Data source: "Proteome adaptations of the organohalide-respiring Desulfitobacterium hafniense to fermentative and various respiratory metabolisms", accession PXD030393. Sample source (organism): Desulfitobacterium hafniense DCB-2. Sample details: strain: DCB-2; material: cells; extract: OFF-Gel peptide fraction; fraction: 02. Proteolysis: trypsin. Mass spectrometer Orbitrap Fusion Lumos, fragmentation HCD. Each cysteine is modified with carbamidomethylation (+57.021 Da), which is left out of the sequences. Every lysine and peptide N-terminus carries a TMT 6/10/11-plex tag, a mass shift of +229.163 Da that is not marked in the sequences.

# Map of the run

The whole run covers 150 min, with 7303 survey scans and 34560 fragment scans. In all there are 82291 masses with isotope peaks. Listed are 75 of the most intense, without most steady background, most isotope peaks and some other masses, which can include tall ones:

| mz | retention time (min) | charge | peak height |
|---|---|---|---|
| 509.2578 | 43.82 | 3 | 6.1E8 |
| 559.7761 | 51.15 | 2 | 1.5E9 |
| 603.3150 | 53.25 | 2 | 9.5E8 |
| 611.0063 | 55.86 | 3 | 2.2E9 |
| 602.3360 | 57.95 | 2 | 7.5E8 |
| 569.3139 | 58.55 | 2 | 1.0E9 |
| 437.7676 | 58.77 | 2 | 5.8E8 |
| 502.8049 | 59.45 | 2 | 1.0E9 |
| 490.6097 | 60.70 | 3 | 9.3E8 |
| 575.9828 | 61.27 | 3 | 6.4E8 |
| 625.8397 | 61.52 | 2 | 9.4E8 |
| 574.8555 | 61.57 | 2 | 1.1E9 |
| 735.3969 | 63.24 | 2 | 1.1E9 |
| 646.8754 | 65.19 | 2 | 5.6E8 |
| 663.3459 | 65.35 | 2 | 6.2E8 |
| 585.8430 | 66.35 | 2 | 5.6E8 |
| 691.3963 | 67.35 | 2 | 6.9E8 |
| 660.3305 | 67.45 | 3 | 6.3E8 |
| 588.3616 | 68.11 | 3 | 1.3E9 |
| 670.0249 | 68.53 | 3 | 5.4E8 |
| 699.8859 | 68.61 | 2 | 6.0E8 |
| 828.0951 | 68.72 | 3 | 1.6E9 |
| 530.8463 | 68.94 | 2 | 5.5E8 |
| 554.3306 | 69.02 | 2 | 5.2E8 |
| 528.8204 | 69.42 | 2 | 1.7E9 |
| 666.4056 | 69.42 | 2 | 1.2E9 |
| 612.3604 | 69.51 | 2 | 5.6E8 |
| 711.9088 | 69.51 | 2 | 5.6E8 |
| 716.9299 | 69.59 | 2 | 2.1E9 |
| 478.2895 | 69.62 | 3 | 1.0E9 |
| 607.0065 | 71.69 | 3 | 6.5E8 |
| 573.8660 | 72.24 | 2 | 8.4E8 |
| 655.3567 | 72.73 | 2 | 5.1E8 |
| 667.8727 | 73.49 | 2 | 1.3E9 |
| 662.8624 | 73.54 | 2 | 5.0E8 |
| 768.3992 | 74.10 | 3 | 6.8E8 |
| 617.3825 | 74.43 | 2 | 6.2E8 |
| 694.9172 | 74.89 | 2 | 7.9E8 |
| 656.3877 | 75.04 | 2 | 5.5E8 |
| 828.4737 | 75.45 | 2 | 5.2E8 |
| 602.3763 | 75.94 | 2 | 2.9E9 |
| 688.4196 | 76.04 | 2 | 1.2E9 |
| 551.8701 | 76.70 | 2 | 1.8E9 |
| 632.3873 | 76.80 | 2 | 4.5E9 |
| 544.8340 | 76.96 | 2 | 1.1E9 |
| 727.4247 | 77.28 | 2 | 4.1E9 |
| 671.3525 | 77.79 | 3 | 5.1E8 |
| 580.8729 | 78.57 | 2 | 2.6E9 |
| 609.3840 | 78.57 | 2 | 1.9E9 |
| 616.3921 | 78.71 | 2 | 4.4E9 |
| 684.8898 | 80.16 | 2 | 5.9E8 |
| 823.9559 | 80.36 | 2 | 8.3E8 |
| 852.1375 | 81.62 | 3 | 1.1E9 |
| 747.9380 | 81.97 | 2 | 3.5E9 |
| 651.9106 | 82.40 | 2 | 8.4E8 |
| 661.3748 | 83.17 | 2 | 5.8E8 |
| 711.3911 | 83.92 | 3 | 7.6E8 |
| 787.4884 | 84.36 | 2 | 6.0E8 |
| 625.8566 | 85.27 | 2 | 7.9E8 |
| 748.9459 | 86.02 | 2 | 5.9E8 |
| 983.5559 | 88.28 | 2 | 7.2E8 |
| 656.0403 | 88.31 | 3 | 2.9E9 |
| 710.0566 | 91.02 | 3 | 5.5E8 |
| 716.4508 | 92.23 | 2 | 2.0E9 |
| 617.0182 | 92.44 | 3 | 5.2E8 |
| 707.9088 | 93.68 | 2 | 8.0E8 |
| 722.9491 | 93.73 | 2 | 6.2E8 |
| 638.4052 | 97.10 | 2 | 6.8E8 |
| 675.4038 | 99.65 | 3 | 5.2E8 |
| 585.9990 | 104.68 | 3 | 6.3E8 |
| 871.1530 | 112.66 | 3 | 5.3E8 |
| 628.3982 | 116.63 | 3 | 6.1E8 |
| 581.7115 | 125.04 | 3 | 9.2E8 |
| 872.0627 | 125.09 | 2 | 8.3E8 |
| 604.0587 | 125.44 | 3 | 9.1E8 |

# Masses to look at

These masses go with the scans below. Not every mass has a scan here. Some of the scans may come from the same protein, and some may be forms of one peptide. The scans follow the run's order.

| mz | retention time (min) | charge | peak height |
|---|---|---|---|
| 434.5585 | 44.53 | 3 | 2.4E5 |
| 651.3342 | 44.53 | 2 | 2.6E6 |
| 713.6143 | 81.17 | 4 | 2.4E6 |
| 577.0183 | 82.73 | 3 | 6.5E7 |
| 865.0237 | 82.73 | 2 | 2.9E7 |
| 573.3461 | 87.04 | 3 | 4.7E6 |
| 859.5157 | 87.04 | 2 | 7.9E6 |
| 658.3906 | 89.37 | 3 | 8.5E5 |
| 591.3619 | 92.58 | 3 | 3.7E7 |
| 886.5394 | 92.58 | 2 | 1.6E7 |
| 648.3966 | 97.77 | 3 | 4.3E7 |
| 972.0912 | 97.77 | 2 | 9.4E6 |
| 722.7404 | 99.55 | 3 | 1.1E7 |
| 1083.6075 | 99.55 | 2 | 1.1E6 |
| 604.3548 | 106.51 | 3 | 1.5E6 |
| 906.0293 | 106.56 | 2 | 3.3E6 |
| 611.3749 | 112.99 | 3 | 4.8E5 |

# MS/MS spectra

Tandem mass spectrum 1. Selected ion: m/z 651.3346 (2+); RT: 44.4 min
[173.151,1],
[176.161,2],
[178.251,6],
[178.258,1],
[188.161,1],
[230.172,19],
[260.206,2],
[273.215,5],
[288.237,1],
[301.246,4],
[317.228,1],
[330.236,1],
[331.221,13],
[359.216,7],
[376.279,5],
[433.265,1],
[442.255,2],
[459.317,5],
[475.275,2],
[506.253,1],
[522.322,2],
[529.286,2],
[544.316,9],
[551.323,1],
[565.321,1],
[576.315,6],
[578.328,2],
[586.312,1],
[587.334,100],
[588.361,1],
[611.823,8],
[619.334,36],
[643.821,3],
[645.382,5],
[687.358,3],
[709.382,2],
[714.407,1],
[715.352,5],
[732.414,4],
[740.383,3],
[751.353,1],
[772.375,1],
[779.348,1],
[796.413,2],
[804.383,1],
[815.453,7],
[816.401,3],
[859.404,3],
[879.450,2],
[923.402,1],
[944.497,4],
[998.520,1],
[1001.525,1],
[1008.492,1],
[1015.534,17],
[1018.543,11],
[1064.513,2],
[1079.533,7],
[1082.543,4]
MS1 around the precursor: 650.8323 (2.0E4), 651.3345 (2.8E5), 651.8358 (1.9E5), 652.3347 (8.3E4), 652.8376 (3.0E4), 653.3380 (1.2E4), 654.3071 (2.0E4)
Peak annotations: 376.279: y1+ +K, 709.382: y4+ +GEM(ox), 796.413: y5+ +S, 359.216: b1+ +E, 506.253: b2+ +M(ox), 779.348: b5+ +SGE, 459.317: y2-CH4SO+, 588.361: y3-CH4SO+, 645.382: y4-CH4SO+, 732.414: y5-CH4SO+, 879.450: y6-CH4SO+, 442.255: b2-CH4SO+, 529.286: b3-CH4SO+, 586.312: b4-CH4SO+, 715.352: b5-CH4SO+, 331.221: a1+, 751.353: a5+, 619.334: precursor-CH4SO++, 230.172: intact tag
Putative IDs:
* EM(ox)SGEM(ox)K: probable, 90%
Source protein: Flagellar hook-length control protein (Dhaf_4126, B8FTP3)

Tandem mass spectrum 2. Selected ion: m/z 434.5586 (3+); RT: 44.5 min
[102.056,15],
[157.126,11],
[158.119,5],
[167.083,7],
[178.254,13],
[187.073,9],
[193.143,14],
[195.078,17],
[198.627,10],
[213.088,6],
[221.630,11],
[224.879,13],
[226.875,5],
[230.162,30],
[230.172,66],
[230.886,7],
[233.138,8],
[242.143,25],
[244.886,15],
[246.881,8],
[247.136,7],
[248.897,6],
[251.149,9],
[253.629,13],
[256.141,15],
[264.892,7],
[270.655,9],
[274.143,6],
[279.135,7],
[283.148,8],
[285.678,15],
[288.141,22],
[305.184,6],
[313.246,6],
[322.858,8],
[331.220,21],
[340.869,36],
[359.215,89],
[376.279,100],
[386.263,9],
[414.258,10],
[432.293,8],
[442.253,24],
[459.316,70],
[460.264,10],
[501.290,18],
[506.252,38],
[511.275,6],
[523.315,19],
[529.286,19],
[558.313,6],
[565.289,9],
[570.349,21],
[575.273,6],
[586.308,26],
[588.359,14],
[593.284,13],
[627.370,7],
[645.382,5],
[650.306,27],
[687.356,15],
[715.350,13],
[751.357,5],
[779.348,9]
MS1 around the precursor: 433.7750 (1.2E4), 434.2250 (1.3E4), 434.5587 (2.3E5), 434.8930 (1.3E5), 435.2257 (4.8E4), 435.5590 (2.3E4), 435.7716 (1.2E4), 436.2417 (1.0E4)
Same neutral mass as scan 1, in a different charge state and at about the same time. Recurring here: scan 1's b1+, b2+, b5+ and y1+.
Peak annotations: 376.279: y1+ +K, 523.315: y2+ +M(ox), 359.215: b1+ +E, 506.252: b2+ +M(ox), 593.284: b3+ +S, 650.306: b4+ +G, 779.348: b5+ +E, 459.316: y2-CH4SO+, 588.359: y3-CH4SO+, 645.382: y4-CH4SO+, 442.253: b2-CH4SO+, 529.286: b3-CH4SO+, 575.273: b3-H2O+, 586.308: b4-CH4SO+, 715.350: b5-CH4SO+, 331.220: a1+, 565.289: a3+, 751.357: a5+, 102.056: Imm-E, 230.172: intact tag
Putative IDs:
* EM(ox)SGEM(ox)K: secure, 99%
Source protein: Flagellar hook-length control protein (Dhaf_4126, B8FTP3)

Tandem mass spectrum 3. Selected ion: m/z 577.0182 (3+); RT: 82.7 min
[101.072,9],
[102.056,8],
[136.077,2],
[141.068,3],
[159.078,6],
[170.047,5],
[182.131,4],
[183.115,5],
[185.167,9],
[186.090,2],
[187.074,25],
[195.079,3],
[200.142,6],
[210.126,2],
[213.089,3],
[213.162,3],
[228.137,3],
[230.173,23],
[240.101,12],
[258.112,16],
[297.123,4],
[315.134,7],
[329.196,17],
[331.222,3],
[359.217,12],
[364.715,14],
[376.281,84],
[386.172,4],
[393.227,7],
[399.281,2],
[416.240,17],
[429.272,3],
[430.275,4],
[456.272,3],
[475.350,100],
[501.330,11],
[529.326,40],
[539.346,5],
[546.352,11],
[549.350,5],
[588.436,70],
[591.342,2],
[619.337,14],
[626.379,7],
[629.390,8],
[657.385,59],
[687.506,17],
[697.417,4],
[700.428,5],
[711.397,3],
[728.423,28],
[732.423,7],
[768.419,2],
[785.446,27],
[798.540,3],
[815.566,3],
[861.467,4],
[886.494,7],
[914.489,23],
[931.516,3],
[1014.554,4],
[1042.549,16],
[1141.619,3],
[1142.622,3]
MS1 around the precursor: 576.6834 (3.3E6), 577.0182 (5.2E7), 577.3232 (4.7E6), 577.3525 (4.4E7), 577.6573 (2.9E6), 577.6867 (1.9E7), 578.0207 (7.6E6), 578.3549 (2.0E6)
Peak annotations: 376.281: y1+ +K, 475.350: y2+ +V, 588.436: y3+ +I, 687.506: y4+ +V, 815.566: y5+ +Q, 359.217: b1+ +E, 416.240: b2+ +G, 529.326: b3+ +L, 657.385: b4+ +Q, 728.423: b5+ +A, 785.446: b6+ +G, 914.489: b7+ +E, 1042.549: b8+ +Q, 1141.619: b9+ +V, 798.540: y5-NH3+, 711.397: b5-NH3+, 768.419: b6-NH3+, 331.222: a1+, 501.330: a3+, 629.390: a4+, 700.428: a5+, 886.494: a7+, 1014.554: a8+, 159.078: GE-CO internal, 185.167: VI-CO internal, 187.074: GE internal, 200.142: QV-CO internal, 213.162: VI internal, 228.137: QV internal, 240.101: EQ-H2O internal, 258.112: EQ internal, 297.123: GEQ-H2O internal, 315.134: GEQ internal, 386.172: QAGE internal, 101.072: Imm-Q, 102.056: Imm-E, 230.173: intact tag, 1142.622: b9+ M+1
Putative IDs:
* EGLQAGEQVIVK: secure, 99%
Source protein: Efflux transporter, RND family, MFP subunit (Dhaf_4521, B8FWM4)
Apparently also in the isolation window: EPYIETAASYK (3+), giving 456.272: b2+, 539.346: y2+, 619.337: b3+, 626.379: y3+, 697.417: y4+, 732.423: b4+, 861.467: b5+

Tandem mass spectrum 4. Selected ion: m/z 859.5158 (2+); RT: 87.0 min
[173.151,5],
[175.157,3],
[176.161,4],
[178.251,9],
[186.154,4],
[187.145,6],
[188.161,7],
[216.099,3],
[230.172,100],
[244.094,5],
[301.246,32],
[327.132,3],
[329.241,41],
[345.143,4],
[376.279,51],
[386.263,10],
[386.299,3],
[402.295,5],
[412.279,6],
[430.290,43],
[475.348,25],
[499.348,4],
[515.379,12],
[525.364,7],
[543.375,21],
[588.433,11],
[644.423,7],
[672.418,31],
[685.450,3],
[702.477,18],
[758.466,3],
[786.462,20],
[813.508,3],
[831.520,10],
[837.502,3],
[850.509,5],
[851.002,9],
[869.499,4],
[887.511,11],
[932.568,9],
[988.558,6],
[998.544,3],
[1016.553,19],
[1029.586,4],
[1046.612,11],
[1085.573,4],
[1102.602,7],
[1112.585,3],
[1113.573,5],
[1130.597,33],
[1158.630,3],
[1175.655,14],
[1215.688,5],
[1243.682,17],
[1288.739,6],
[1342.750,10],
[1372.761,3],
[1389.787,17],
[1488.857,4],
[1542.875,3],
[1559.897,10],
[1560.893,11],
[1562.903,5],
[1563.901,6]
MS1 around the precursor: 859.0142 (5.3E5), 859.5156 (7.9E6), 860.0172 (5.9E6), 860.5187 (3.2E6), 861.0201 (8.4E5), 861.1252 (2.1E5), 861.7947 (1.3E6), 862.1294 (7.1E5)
Peak annotations: 376.279: y1+ +K, 475.348: y2+ +V, 588.433: y3+ +L, 702.477: y4+ +N, 831.520: y5+ +E, 932.568: y6+ +T, 1046.612: y7+ +N, 1175.655: y8+ +E, 1288.739: y9+ +I, 1389.787: y10+ +T, 329.241: b1+ +V, 430.290: b2+ +T, 543.375: b3+ +I, 672.418: b4+ +E, 786.462: b5+ +N, 887.511: b6+ +T, 1016.553: b7+ +E, 1130.597: b8+ +N, 1243.682: b9+ +L, 1342.750: b10+ +V, 685.450: y4-NH3+, 813.508: y5-H2O+, 1029.586: y7-NH3+, 1158.630: y8-NH3+, 1372.761: y10-NH3+, 412.279: b2-H2O+, 525.364: b3-H2O+, 869.499: b6-H2O+, 998.544: b7-H2O+, 1112.585: b8-H2O+, 1113.573: b8-NH3+, 301.246: a1+, 402.295: a2+, 515.379: a3+, 644.423: a4+, 758.466: a5+, 988.558: a7+, 1102.602: a8+, 1215.688: a9+, 850.509: precursor-H2O++, 851.002: precursor-NH3++, 216.099: NT internal, 244.094: EN internal, 327.132: ENT-H2O internal, 345.143: ENT internal, 230.172: intact tag
Putative IDs:
* VTIENTENLVK: secure, 99%
Source protein: Efflux transporter, RND family, MFP subunit (Dhaf_4521, B8FWM4)

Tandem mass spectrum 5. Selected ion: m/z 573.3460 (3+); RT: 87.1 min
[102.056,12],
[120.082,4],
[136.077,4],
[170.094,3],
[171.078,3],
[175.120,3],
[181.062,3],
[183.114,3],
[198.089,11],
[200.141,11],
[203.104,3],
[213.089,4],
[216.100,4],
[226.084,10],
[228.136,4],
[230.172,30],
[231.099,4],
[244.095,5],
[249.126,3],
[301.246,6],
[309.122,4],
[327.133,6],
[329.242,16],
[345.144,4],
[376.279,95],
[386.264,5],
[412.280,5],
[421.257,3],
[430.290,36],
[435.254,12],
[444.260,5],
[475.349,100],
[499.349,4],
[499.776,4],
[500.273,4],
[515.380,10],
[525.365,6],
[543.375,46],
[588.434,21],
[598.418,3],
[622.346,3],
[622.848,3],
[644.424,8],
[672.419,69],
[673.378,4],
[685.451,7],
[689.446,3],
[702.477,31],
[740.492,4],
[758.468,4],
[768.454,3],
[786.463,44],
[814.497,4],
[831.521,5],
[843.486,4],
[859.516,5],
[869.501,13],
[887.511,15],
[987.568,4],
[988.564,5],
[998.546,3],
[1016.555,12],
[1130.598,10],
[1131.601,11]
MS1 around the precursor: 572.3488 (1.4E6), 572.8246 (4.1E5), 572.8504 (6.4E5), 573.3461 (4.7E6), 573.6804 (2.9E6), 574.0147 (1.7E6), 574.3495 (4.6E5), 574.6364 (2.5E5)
Same neutral mass as scan 4, in a different charge state and at about the same time. The peaks in common include scan 4's b6+, b7+, b8+, y1+, y2+, y3+, y4+ and y5+.
Peak annotations: 376.279: y1+ +K, 475.349: y2+ +V, 588.434: y3+ +L, 702.477: y4+ +N, 831.521: y5+ +E, 329.242: b1+ +V, 430.290: b2+ +T, 543.375: b3+ +I, 672.419: b4+ +E, 786.463: b5+ +N, 887.511: b6+ +T, 1016.555: b7+ +E, 1130.598: b8+ +N, 685.451: y4-NH3+, 814.497: y5-NH3+, 412.280: b2-H2O+, 525.365: b3-H2O+, 768.454: b5-H2O+, 869.501: b6-H2O+, 998.546: b7-H2O+, 301.246: a1+, 515.380: a3+, 644.424: a4+, 758.468: a5+, 988.564: a7+, 859.516: precursor++, 198.089: NT-H2O internal, 200.141: NL-CO internal, 203.104: TE-CO internal, 213.089: TE-H2O internal, 216.100: NT internal, 226.084: EN-H2O internal, 228.136: NL internal, 231.099: TE internal, 244.095: EN internal, 327.133: ENT-H2O internal, 345.144: ENT internal, 102.056: Imm-E, 230.172: intact tag, 1131.601: b8+ M+1
Putative IDs:
* VTIENTENLVK: secure, 99%
Source protein: Efflux transporter, RND family, MFP subunit (Dhaf_4521, B8FWM4)

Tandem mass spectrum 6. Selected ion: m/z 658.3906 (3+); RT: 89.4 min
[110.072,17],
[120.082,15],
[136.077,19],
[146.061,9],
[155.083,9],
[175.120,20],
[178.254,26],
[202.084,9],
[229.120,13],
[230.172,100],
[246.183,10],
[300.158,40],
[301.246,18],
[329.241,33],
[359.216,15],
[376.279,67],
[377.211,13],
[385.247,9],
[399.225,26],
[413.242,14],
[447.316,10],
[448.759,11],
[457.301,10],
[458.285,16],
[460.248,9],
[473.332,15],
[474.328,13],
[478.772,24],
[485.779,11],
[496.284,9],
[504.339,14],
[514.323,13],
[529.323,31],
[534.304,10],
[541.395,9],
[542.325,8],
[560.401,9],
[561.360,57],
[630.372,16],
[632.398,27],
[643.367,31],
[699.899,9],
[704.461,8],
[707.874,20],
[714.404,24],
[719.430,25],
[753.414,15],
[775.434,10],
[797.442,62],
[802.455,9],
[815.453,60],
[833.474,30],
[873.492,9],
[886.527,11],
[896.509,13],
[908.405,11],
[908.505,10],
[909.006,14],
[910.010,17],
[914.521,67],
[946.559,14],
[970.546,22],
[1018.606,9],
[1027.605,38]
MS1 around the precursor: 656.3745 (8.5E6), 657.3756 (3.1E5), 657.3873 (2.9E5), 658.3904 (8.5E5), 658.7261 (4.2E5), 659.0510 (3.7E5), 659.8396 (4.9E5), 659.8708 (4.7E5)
Peak annotations: 376.279: y1+ +K, 504.339: y2+ +Q, 561.360: y3+ +G, 632.398: y4+ +A, 719.430: y5+ +S, 833.474: y6+ +N, 946.559: y7+ +I, 329.241: b1+ +V, 514.323: b3+ +GQ, 643.367: b4+ +E, 714.404: b5+ +A, 815.453: b6+ +T, 914.521: b7+ +V, 1027.605: b8+ +I, 797.442: b6-H2O+, 896.509: b7-H2O+, 301.246: a1+, 886.527: a7+, 202.084: NS internal, 385.247: ATVI internal, 230.172: intact tag
Putative IDs:
* VGQEATVIINSAGQK: secure, 99%
Source protein: Efflux transporter, RND family, MFP subunit (Dhaf_4521, B8FWM4)

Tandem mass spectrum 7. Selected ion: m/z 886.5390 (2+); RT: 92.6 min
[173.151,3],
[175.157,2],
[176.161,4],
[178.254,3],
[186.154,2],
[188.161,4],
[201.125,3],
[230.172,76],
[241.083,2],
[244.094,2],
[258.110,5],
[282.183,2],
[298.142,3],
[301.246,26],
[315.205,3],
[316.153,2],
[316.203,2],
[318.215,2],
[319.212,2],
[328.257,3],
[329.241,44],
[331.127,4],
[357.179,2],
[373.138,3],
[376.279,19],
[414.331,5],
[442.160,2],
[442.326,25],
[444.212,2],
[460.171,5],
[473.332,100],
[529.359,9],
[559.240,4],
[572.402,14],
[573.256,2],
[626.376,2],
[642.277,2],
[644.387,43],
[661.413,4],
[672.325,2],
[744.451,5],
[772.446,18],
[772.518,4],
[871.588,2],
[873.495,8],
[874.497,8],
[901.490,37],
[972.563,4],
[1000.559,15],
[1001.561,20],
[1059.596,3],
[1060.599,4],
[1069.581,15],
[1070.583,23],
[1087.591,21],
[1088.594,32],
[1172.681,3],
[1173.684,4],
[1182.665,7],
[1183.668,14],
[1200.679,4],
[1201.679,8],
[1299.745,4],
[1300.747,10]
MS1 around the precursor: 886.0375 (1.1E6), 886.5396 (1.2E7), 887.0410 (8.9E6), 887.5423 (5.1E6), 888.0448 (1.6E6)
Peak annotations: 376.279: y1+ +K, 473.332: y2+ +P, 572.402: y3+ +V, 772.518: y5+ +SI, 871.588: y6+ +V, 329.241: b1+ +V, 442.326: b2+ +I, 529.359: b3+ +S, 644.387: b4+ +D, 772.446: b5+ +Q, 901.490: b6+ +E, 1000.559: b7+ +V, 1087.591: b8+ +S, 1200.679: b9+ +I, 1299.745: b10+ +V, 626.376: b4-H2O+, 1069.581: b8-H2O+, 1182.665: b9-H2O+, 301.246: a1+, 414.331: a2+, 744.451: a5+, 873.495: a6+, 972.563: a7+, 1059.596: a8+, 1172.681: a9+, 201.125: IS internal, 244.094: DQ internal, 258.110: QE internal, 298.142: ISD-H2O internal, 316.153: ISD internal, 331.127: SDQ internal, 357.179: QEV internal, 373.138: DQE internal, 444.212: ISDQ internal, 460.171: SDQE internal, 230.172: intact tag, 874.497: a6+ M+1, 1060.599: a8+ M+1
Putative IDs:
* VISDQEVSIVPK: secure, 99%
Source protein: Efflux transporter, RND family, MFP subunit (Dhaf_4521, B8FWM4)

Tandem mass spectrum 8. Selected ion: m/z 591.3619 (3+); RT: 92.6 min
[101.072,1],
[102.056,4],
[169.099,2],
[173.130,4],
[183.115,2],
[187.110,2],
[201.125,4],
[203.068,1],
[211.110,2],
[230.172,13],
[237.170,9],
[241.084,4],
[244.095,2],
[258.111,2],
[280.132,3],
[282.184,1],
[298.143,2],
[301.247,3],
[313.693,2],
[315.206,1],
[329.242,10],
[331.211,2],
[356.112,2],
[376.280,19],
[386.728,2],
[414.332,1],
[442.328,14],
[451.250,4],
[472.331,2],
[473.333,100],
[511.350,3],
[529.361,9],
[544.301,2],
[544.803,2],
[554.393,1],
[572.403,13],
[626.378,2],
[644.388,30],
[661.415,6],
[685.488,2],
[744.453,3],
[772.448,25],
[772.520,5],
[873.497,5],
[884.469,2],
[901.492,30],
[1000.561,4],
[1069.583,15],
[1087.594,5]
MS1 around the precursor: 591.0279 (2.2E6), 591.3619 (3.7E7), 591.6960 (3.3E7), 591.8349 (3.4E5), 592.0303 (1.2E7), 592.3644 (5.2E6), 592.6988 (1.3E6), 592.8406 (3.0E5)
The same neutral mass as scan 7, in a different charge state and at about the same time. Shared peaks include scan 7's b5+, b6+, b7+, b8+, y1+, y2+, y3+ and y5+.
Peak annotations: 376.280: y1+ +K, 473.333: y2+ +P, 237.170: y2++, 572.403: y3+ +V, 685.488: y4+ +I, 772.520: y5+ +S, 329.242: b1+ +V, 442.328: b2+ +I, 529.361: b3+ +S, 644.388: b4+ +D, 772.448: b5+ +Q, 901.492: b6+ +E, 1000.561: b7+ +V, 1087.594: b8+ +S, 554.393: y3-H2O+, 511.350: b3-H2O+, 626.378: b4-H2O+, 884.469: b6-NH3+, 1069.583: b8-H2O+, 301.247: a1+, 414.332: a2+, 744.453: a5+, 873.497: a6+, 169.099: VS-H2O internal, 173.130: IS-CO internal, 183.115: IS-H2O internal, 187.110: VS internal, 201.125: IS internal, 203.068: SD internal, 244.095: DQ internal, 258.111: QE internal, 101.072: Imm-Q, 102.056: Imm-E, 230.172: intact tag
Putative IDs:
* VISDQEVSIVPK: secure, 99%
Source protein: Efflux transporter, RND family, MFP subunit (Dhaf_4521, B8FWM4)

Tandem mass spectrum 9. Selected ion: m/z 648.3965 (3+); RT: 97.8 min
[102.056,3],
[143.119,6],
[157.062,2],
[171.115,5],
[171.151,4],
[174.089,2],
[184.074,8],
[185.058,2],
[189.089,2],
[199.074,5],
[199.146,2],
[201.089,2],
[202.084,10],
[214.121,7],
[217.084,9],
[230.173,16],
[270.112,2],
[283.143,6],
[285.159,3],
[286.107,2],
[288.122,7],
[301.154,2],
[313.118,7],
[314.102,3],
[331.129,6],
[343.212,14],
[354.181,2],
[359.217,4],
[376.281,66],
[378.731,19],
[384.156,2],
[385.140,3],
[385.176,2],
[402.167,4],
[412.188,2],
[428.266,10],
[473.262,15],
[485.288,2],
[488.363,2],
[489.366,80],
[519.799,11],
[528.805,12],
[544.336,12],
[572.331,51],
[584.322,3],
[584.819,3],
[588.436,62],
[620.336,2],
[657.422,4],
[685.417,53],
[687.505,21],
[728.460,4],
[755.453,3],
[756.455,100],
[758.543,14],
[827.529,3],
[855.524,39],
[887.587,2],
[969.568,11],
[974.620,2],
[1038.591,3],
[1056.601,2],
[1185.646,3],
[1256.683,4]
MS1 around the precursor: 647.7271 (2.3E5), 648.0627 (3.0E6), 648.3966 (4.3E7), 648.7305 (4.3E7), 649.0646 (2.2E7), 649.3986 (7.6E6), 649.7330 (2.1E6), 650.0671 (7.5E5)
Peak annotations: 376.281: y1+ +K, 489.366: y2+ +L, 588.436: y3+ +V, 687.505: y4+ +V, 758.543: y5+ +A, 887.587: y6+ +E, 974.620: y7+ +S, 359.217: b1+ +E, 473.262: b2+ +N, 572.331: b3+ +V, 685.417: b4+ +L, 756.455: b5+ +A, 855.524: b6+ +V, 969.568: b7+ +N, 1056.601: b8+ +S, 1185.646: b9+ +E, 1256.683: b10+ +A, 1038.591: b8-H2O+, 544.336: a3+, 657.422: a4+, 728.460: a5+, 827.529: a6+, 143.119: AV-CO internal, 171.115: AV internal, 171.151: VV-CO internal, 174.089: NS-CO internal, 184.074: NS-H2O internal, 189.089: SE-CO internal, 199.074: SE-H2O internal, 199.146: VV internal, 201.089: EA internal, 202.084: NS internal, 214.121: NV internal, 217.084: SE internal, 270.112: SEA-H2O internal, 283.143: VNS-H2O internal, 285.159: AVN internal, 288.122: SEA internal, 301.154: VNS internal, 313.118: NSE-H2O internal, 331.129: NSE internal, 402.167: NSEA internal, 102.056: Imm-E, 230.173: intact tag
Putative IDs:
* ENVLAVNSEAVVLK: secure, 99%
Source protein: Efflux transporter, RND family, MFP subunit (Dhaf_4521, B8FWM4)

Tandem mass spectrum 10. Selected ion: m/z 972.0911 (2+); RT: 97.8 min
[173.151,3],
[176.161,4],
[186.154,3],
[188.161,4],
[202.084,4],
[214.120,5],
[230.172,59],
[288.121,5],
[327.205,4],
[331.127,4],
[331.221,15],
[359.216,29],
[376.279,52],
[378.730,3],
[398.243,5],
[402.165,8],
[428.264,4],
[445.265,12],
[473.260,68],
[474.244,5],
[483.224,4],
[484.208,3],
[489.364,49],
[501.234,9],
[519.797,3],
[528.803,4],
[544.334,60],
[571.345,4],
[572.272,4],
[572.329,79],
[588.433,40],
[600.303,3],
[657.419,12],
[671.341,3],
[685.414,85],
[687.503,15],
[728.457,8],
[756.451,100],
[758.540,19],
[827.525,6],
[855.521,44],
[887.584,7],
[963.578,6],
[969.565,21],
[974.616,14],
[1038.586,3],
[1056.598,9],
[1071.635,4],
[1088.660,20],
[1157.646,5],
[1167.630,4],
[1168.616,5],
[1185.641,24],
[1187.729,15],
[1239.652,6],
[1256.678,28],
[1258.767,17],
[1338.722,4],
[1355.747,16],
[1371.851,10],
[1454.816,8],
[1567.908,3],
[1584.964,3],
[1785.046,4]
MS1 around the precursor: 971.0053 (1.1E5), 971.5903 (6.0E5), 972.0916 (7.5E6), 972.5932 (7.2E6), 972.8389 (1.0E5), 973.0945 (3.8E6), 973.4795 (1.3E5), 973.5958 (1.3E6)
The same neutral mass as scan 9, at another charge and at about the same time. Shared peaks include that scan's b10+, y1+, y2+, y3+, y4+, y5+, y6+ and y7+.
Peak annotations: 376.279: y1+ +K, 489.364: y2+ +L, 588.433: y3+ +V, 687.503: y4+ +V, 758.540: y5+ +A, 887.584: y6+ +E, 974.616: y7+ +S, 1088.660: y8+ +N, 1187.729: y9+ +V, 1258.767: y10+ +A, 1371.851: y11+ +L, 1584.964: y13+ +NV, 359.216: b1+ +E, 473.260: b2+ +N, 572.329: b3+ +V, 685.414: b4+ +L, 756.451: b5+ +A, 855.521: b6+ +V, 969.565: b7+ +N, 1056.598: b8+ +S, 1185.641: b9+ +E, 1256.678: b10+ +A, 1355.747: b11+ +V, 1454.816: b12+ +V, 1567.908: b13+ +L, 1071.635: y8-NH3+, 1038.586: b8-H2O+, 1167.630: b9-H2O+, 1168.616: b9-NH3+, 1239.652: b10-NH3+, 1338.722: b11-NH3+, 331.221: a1+, 445.265: a2+, 544.334: a3+, 657.419: a4+, 728.457: a5+, 827.525: a6+, 1157.646: a9+, 963.578: precursor-NH3++, 202.084: NS internal, 214.120: NV internal, 288.121: SEA internal, 327.205: NVL internal, 331.127: NSE internal, 398.243: NVLA internal, 402.165: NSEA internal, 230.172: intact tag
Putative IDs:
* ENVLAVNSEAVVLK: secure, 99%
Source protein: Efflux transporter, RND family, MFP subunit (Dhaf_4521, B8FWM4)

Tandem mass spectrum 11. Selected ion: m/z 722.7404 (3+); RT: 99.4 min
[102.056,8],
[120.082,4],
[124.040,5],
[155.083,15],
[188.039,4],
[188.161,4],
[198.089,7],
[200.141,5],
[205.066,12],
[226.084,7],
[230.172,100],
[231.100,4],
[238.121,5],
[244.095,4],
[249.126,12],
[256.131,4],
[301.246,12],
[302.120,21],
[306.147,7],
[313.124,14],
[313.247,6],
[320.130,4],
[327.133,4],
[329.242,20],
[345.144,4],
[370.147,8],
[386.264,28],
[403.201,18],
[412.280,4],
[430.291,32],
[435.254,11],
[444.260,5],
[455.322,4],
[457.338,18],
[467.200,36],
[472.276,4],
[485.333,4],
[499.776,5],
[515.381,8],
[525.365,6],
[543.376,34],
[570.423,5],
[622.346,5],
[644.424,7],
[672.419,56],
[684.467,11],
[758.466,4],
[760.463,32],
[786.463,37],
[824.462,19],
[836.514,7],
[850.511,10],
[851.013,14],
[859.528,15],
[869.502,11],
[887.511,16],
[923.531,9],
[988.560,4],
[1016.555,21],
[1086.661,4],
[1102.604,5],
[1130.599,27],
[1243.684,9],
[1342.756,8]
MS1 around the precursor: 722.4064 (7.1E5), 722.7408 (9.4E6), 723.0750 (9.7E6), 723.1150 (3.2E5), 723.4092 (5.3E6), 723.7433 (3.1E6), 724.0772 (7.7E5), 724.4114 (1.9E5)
Compared with scan 4, this peptide measures about 448.18 Da heavier. The peaks in common include scan 4's b3+, b4+, b5+, b6+, b7+, b8+, b9+ and b10+. Moved by the same mass: that scan's y1+ to 824.462 (y5+ here), y2+ to 923.531 (y6+ here).
Peak annotations: 313.124: y2+ +M(ox)F, 370.147: y3+ +G, 467.200: y4+ +P, 824.462: y5+ +K, 923.531: y6+ +V, 329.242: b1+ +V, 430.291: b2+ +T, 543.376: b3+ +I, 672.419: b4+ +E, 786.463: b5+ +N, 887.511: b6+ +T, 1016.555: b7+ +E, 1130.599: b8+ +N, 1243.684: b9+ +L, 1342.756: b10+ +V, 850.511: b11++ +K, 249.126: y2-CH4SO+, 306.147: y3-CH4SO+, 403.201: y4-CH4SO+, 760.463: y5-CH4SO+, 859.528: y6-CH4SO+, 1086.661: y8-CH4SO+, 412.280: b2-H2O+, 525.365: b3-H2O+, 869.502: b6-H2O+, 301.246: a1+, 515.381: a3+, 644.424: a4+, 758.466: a5+, 988.560: a7+, 1102.604: a8+, 155.083: PG internal, 205.066: GM(ox) internal, 226.084: EN-H2O internal, 231.100: TE internal, 244.095: EN internal, 302.120: PGM(ox) internal, 327.133: ENT-H2O internal, 345.144: ENT internal, 455.322: KP internal, 457.338: VK internal, 570.423: LVK internal, 684.467: NLVK internal, 102.056: Imm-E, 120.082: Imm-F, 230.172: intact tag, 851.013: b11++ M+1
Putative IDs:
* VTIENTENLVKPGM(ox)F: probable, 95%
Source protein: Efflux transporter, RND family, MFP subunit (Dhaf_4521, B8FWM4)

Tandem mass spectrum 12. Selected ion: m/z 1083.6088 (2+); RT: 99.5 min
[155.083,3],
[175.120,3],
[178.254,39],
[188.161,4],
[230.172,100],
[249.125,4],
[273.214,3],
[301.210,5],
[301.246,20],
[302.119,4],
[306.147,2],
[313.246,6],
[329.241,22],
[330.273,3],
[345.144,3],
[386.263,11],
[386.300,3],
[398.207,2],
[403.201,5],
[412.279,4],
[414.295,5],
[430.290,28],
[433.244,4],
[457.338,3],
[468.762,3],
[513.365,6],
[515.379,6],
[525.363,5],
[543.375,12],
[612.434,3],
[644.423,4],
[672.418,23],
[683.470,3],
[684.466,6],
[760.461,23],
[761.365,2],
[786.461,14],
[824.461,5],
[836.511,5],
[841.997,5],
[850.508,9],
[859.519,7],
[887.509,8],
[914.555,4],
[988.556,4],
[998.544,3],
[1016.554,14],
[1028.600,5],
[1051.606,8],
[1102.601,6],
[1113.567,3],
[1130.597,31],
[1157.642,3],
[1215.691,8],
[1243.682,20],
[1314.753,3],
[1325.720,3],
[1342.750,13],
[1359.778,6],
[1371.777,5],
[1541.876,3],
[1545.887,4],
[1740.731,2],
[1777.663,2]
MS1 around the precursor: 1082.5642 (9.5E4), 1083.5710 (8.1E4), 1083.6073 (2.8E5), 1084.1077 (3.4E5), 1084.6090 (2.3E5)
The same neutral mass as scan 11, in a different charge state and at about the same time. A modification may sit on another residue here, which would move the fragments between the two sites. Shared peaks include scan 11's b5+, b6+, b7+, b8+, b9+, b10+, b11++ and y5+.
Peak annotations: 824.461: y5+, 329.241: b1+ +V, 430.290: b2+ +T, 543.375: b3+ +I, 672.418: b4+ +E, 786.461: b5+ +N, 887.509: b6+ +T, 1016.554: b7+ +E, 1130.597: b8+ +N, 1243.682: b9+ +L, 1342.750: b10+ +V, 850.508: b11++ +K, 412.279: b2-H2O+, 525.363: b3-H2O+, 998.544: b7-H2O+, 1113.567: b8-NH3+, 1325.720: b10-NH3+, 841.997: b11-NH3++, 301.246: a1+, 515.379: a3+, 644.423: a4+, 859.519: a6+, 988.556: a7+, 1102.601: a8+, 1215.691: a9+, 1314.753: a10+, 302.119: P(ox)GM internal, 345.144: ENT internal, 457.338: VK internal, 683.470: LVKP(ox) internal, 684.466: NLVK internal, 230.172: intact tag
Putative IDs:
* VTIENTENLVKP(ox)GMF: favoured, 65%
* VTIENTENLVKPGM(ox)F: outside chance, 30%
Source protein: Efflux transporter, RND family, MFP subunit (Dhaf_4521, B8FWM4)

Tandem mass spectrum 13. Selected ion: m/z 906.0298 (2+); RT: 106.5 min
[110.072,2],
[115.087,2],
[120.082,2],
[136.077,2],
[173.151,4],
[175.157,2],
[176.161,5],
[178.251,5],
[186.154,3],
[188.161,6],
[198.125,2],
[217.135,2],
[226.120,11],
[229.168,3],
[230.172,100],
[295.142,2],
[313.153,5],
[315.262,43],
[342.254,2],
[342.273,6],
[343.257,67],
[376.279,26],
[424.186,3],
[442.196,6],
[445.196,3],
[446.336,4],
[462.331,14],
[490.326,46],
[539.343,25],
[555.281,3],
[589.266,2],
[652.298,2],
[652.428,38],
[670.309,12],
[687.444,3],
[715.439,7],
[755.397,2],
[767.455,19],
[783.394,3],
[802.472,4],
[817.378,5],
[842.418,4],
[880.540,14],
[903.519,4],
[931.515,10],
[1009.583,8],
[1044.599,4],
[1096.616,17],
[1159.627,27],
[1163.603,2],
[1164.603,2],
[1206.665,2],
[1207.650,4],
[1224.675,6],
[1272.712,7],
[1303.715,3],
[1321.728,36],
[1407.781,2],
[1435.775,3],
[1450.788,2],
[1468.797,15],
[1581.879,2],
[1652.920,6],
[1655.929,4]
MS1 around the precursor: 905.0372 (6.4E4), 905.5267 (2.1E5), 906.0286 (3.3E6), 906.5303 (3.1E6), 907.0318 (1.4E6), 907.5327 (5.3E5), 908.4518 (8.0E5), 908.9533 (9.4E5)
Peak annotations: 376.279: y1+ +K, 539.343: y2+ +Y, 652.428: y3+ +L, 767.455: y4+ +D, 880.540: y5+ +L, 1009.583: y6+ +E, 1096.616: y7+ +S, 1224.675: y8+ +Q, 1321.728: y9+ +P, 1468.797: y10+ +F, 343.257: b1+ +I, 490.326: b2+ +F, 715.439: b4+ +PQ, 802.472: b5+ +S, 931.515: b6+ +E, 1044.599: b7+ +L, 1159.627: b8+ +D, 1272.712: b9+ +L, 1435.775: b10+ +Y, 1206.665: y8-H2O+, 1207.650: y8-NH3+, 1303.715: y9-H2O+, 1450.788: y10-H2O+, 315.262: a1+, 462.331: a2+, 687.444: a4+, 903.519: a6+, 1407.781: a10+, 198.125: PQ-CO internal, 226.120: PQ internal, 295.142: PQS-H2O internal, 313.153: PQS internal, 442.196: PQSE internal, 445.196: SELD internal, 555.281: PQSEL internal, 670.309: PQSELD internal, 120.082: Imm-F, 136.077: Imm-Y, 230.172: intact tag
Putative IDs:
* IFPQSELDLYK: secure, 99%
Source protein: Flagellar hook-length control protein (Dhaf_4126, B8FTP3)

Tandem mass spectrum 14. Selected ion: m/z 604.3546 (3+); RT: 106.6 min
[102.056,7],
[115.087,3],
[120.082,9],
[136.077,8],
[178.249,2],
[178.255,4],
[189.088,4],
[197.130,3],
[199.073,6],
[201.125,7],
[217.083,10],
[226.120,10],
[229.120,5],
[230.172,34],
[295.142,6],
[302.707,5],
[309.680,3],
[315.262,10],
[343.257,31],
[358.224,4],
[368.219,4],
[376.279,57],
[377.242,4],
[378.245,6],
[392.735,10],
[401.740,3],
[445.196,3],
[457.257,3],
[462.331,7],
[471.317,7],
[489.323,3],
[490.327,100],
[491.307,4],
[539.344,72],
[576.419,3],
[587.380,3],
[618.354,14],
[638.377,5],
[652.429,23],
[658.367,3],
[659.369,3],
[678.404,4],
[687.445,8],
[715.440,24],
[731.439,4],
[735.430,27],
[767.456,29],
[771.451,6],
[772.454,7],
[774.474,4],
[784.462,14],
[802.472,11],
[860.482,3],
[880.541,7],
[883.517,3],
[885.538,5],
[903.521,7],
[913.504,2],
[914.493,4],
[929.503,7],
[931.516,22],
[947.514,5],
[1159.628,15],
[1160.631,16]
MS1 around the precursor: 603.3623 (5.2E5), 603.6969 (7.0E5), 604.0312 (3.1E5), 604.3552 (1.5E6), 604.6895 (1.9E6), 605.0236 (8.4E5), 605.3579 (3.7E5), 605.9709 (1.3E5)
The same neutral mass as scan 13, in a different charge state and at about the same time. Recurring here: that scan's b5+, b6+, b8+, y1+, y2+, y3+, y4+ and y5+.
Peak annotations: 376.279: y1+ +K, 539.344: y2+ +Y, 652.429: y3+ +L, 767.456: y4+ +D, 880.541: y5+ +L, 343.257: b1+ +I, 490.327: b2+ +F, 587.380: b3+ +P, 715.440: b4+ +Q, 802.472: b5+ +S, 931.516: b6+ +E, 1159.628: b8+ +LD, 784.462: b5-H2O+, 913.504: b6-H2O+, 914.493: b6-NH3+, 315.262: a1+, 462.331: a2+, 687.445: a4+, 774.474: a5+, 903.521: a6+, 189.088: SE-CO internal, 199.073: SE-H2O internal, 201.125: LD-CO internal, 217.083: SE internal, 226.120: PQ internal, 229.120: LD internal, 445.196: SELD internal, 102.056: Imm-E, 120.082: Imm-F, 136.077: Imm-Y, 230.172: intact tag, 1160.631: b8+ M+1
Putative IDs:
* IFPQSELDLYK: secure, 99%
Source protein: Flagellar hook-length control protein (Dhaf_4126, B8FTP3)

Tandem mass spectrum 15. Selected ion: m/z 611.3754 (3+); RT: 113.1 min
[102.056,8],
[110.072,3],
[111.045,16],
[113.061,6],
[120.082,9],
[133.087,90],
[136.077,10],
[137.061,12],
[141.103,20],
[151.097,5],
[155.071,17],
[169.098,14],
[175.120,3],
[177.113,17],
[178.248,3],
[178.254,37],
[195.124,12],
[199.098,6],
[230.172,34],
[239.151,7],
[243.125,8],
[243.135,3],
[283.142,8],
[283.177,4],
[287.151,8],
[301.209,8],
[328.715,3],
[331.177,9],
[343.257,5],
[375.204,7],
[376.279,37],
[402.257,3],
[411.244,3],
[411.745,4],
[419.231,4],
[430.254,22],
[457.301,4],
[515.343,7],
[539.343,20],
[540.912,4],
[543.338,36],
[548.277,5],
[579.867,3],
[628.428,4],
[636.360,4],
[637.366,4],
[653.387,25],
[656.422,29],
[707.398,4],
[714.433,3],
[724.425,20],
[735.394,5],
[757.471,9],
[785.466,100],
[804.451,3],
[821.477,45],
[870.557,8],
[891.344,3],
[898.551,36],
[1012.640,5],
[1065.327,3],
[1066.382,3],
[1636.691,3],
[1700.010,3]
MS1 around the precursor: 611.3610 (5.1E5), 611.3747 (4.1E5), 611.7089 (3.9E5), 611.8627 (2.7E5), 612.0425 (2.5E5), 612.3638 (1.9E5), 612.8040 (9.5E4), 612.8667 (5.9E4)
Peak annotations: 376.279: y1+ +K, 539.343: y2+ +Y, 653.387: y3+ +N, 724.425: y4+ +A, 821.477: y5+ +P, 411.244: y5++, 301.209: b1+ +A, 430.254: b2+ +E, 543.338: b3+ +L, 656.422: b4+ +I, 785.466: b5+ +E, 898.551: b6+ +L, 636.360: y3-NH3+, 707.398: y4-NH3+, 804.451: y5-NH3+, 402.257: a2+, 515.343: a3+, 628.428: a4+, 757.471: a5+, 870.557: a6+, 141.103: PA-CO internal, 169.098: PA internal, 243.135: EL internal, 283.142: PAN internal, 102.056: Imm-E, 136.077: Imm-Y, 230.172: intact tag
Putative IDs:
* AELIELLPANYK: secure, 99%
Source protein: Phage portal protein (Dhaf_4813, B8FZ56)

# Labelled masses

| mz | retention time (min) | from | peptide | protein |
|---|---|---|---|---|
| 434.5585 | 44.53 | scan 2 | EM(ox)SGEM(ox)K | Flagellar hook-length control protein (B8FTP3) |
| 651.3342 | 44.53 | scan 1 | EM(ox)SGEM(ox)K | Flagellar hook-length control protein (B8FTP3) |
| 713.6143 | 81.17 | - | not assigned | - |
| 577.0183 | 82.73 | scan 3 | EGLQAGEQVIVK | Efflux transporter, RND family, MFP subunit (B8FWM4) |
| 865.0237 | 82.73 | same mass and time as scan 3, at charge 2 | EGLQAGEQVIVK | Efflux transporter, RND family, MFP subunit (B8FWM4) |
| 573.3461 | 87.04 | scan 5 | VTIENTENLVK | Efflux transporter, RND family, MFP subunit (B8FWM4) |
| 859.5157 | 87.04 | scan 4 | VTIENTENLVK | Efflux transporter, RND family, MFP subunit (B8FWM4) |
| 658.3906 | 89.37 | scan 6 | VGQEATVIINSAGQK | Efflux transporter, RND family, MFP subunit (B8FWM4) |
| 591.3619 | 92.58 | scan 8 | VISDQEVSIVPK | Efflux transporter, RND family, MFP subunit (B8FWM4) |
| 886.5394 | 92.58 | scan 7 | VISDQEVSIVPK | Efflux transporter, RND family, MFP subunit (B8FWM4) |
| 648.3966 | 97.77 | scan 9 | ENVLAVNSEAVVLK | Efflux transporter, RND family, MFP subunit (B8FWM4) |
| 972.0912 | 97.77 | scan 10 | ENVLAVNSEAVVLK | Efflux transporter, RND family, MFP subunit (B8FWM4) |
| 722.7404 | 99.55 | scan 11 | VTIENTENLVKPGM(ox)F | Efflux transporter, RND family, MFP subunit (B8FWM4) |
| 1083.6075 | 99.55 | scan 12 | VTIENTENLVKP(ox)GMF (site uncertain) | Efflux transporter, RND family, MFP subunit (B8FWM4) |
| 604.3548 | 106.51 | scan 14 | IFPQSELDLYK | Flagellar hook-length control protein (B8FTP3) |
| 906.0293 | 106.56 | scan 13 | IFPQSELDLYK | Flagellar hook-length control protein (B8FTP3) |
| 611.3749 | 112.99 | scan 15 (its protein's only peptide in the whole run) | AELIELLPANYK | Phage portal protein (B8FZ56) (rests on one peptide) |

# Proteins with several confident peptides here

- Scans 1, 2, 13 and 14: 2 peptides of Flagellar hook-length control protein (Dhaf_4126, B8FTP3). These scans cover residues 154-164 and 173-179 of its 541 residues.
- Scans 3, 4, 5, 6, 7, 8, 9, 10, 11 and 12: 6 peptides of Efflux transporter, RND family, MFP subunit (Dhaf_4521, B8FWM4). These scans cover residues 60-71, 240-254, 278-292, 303-316 and 349-360 of its 379 residues.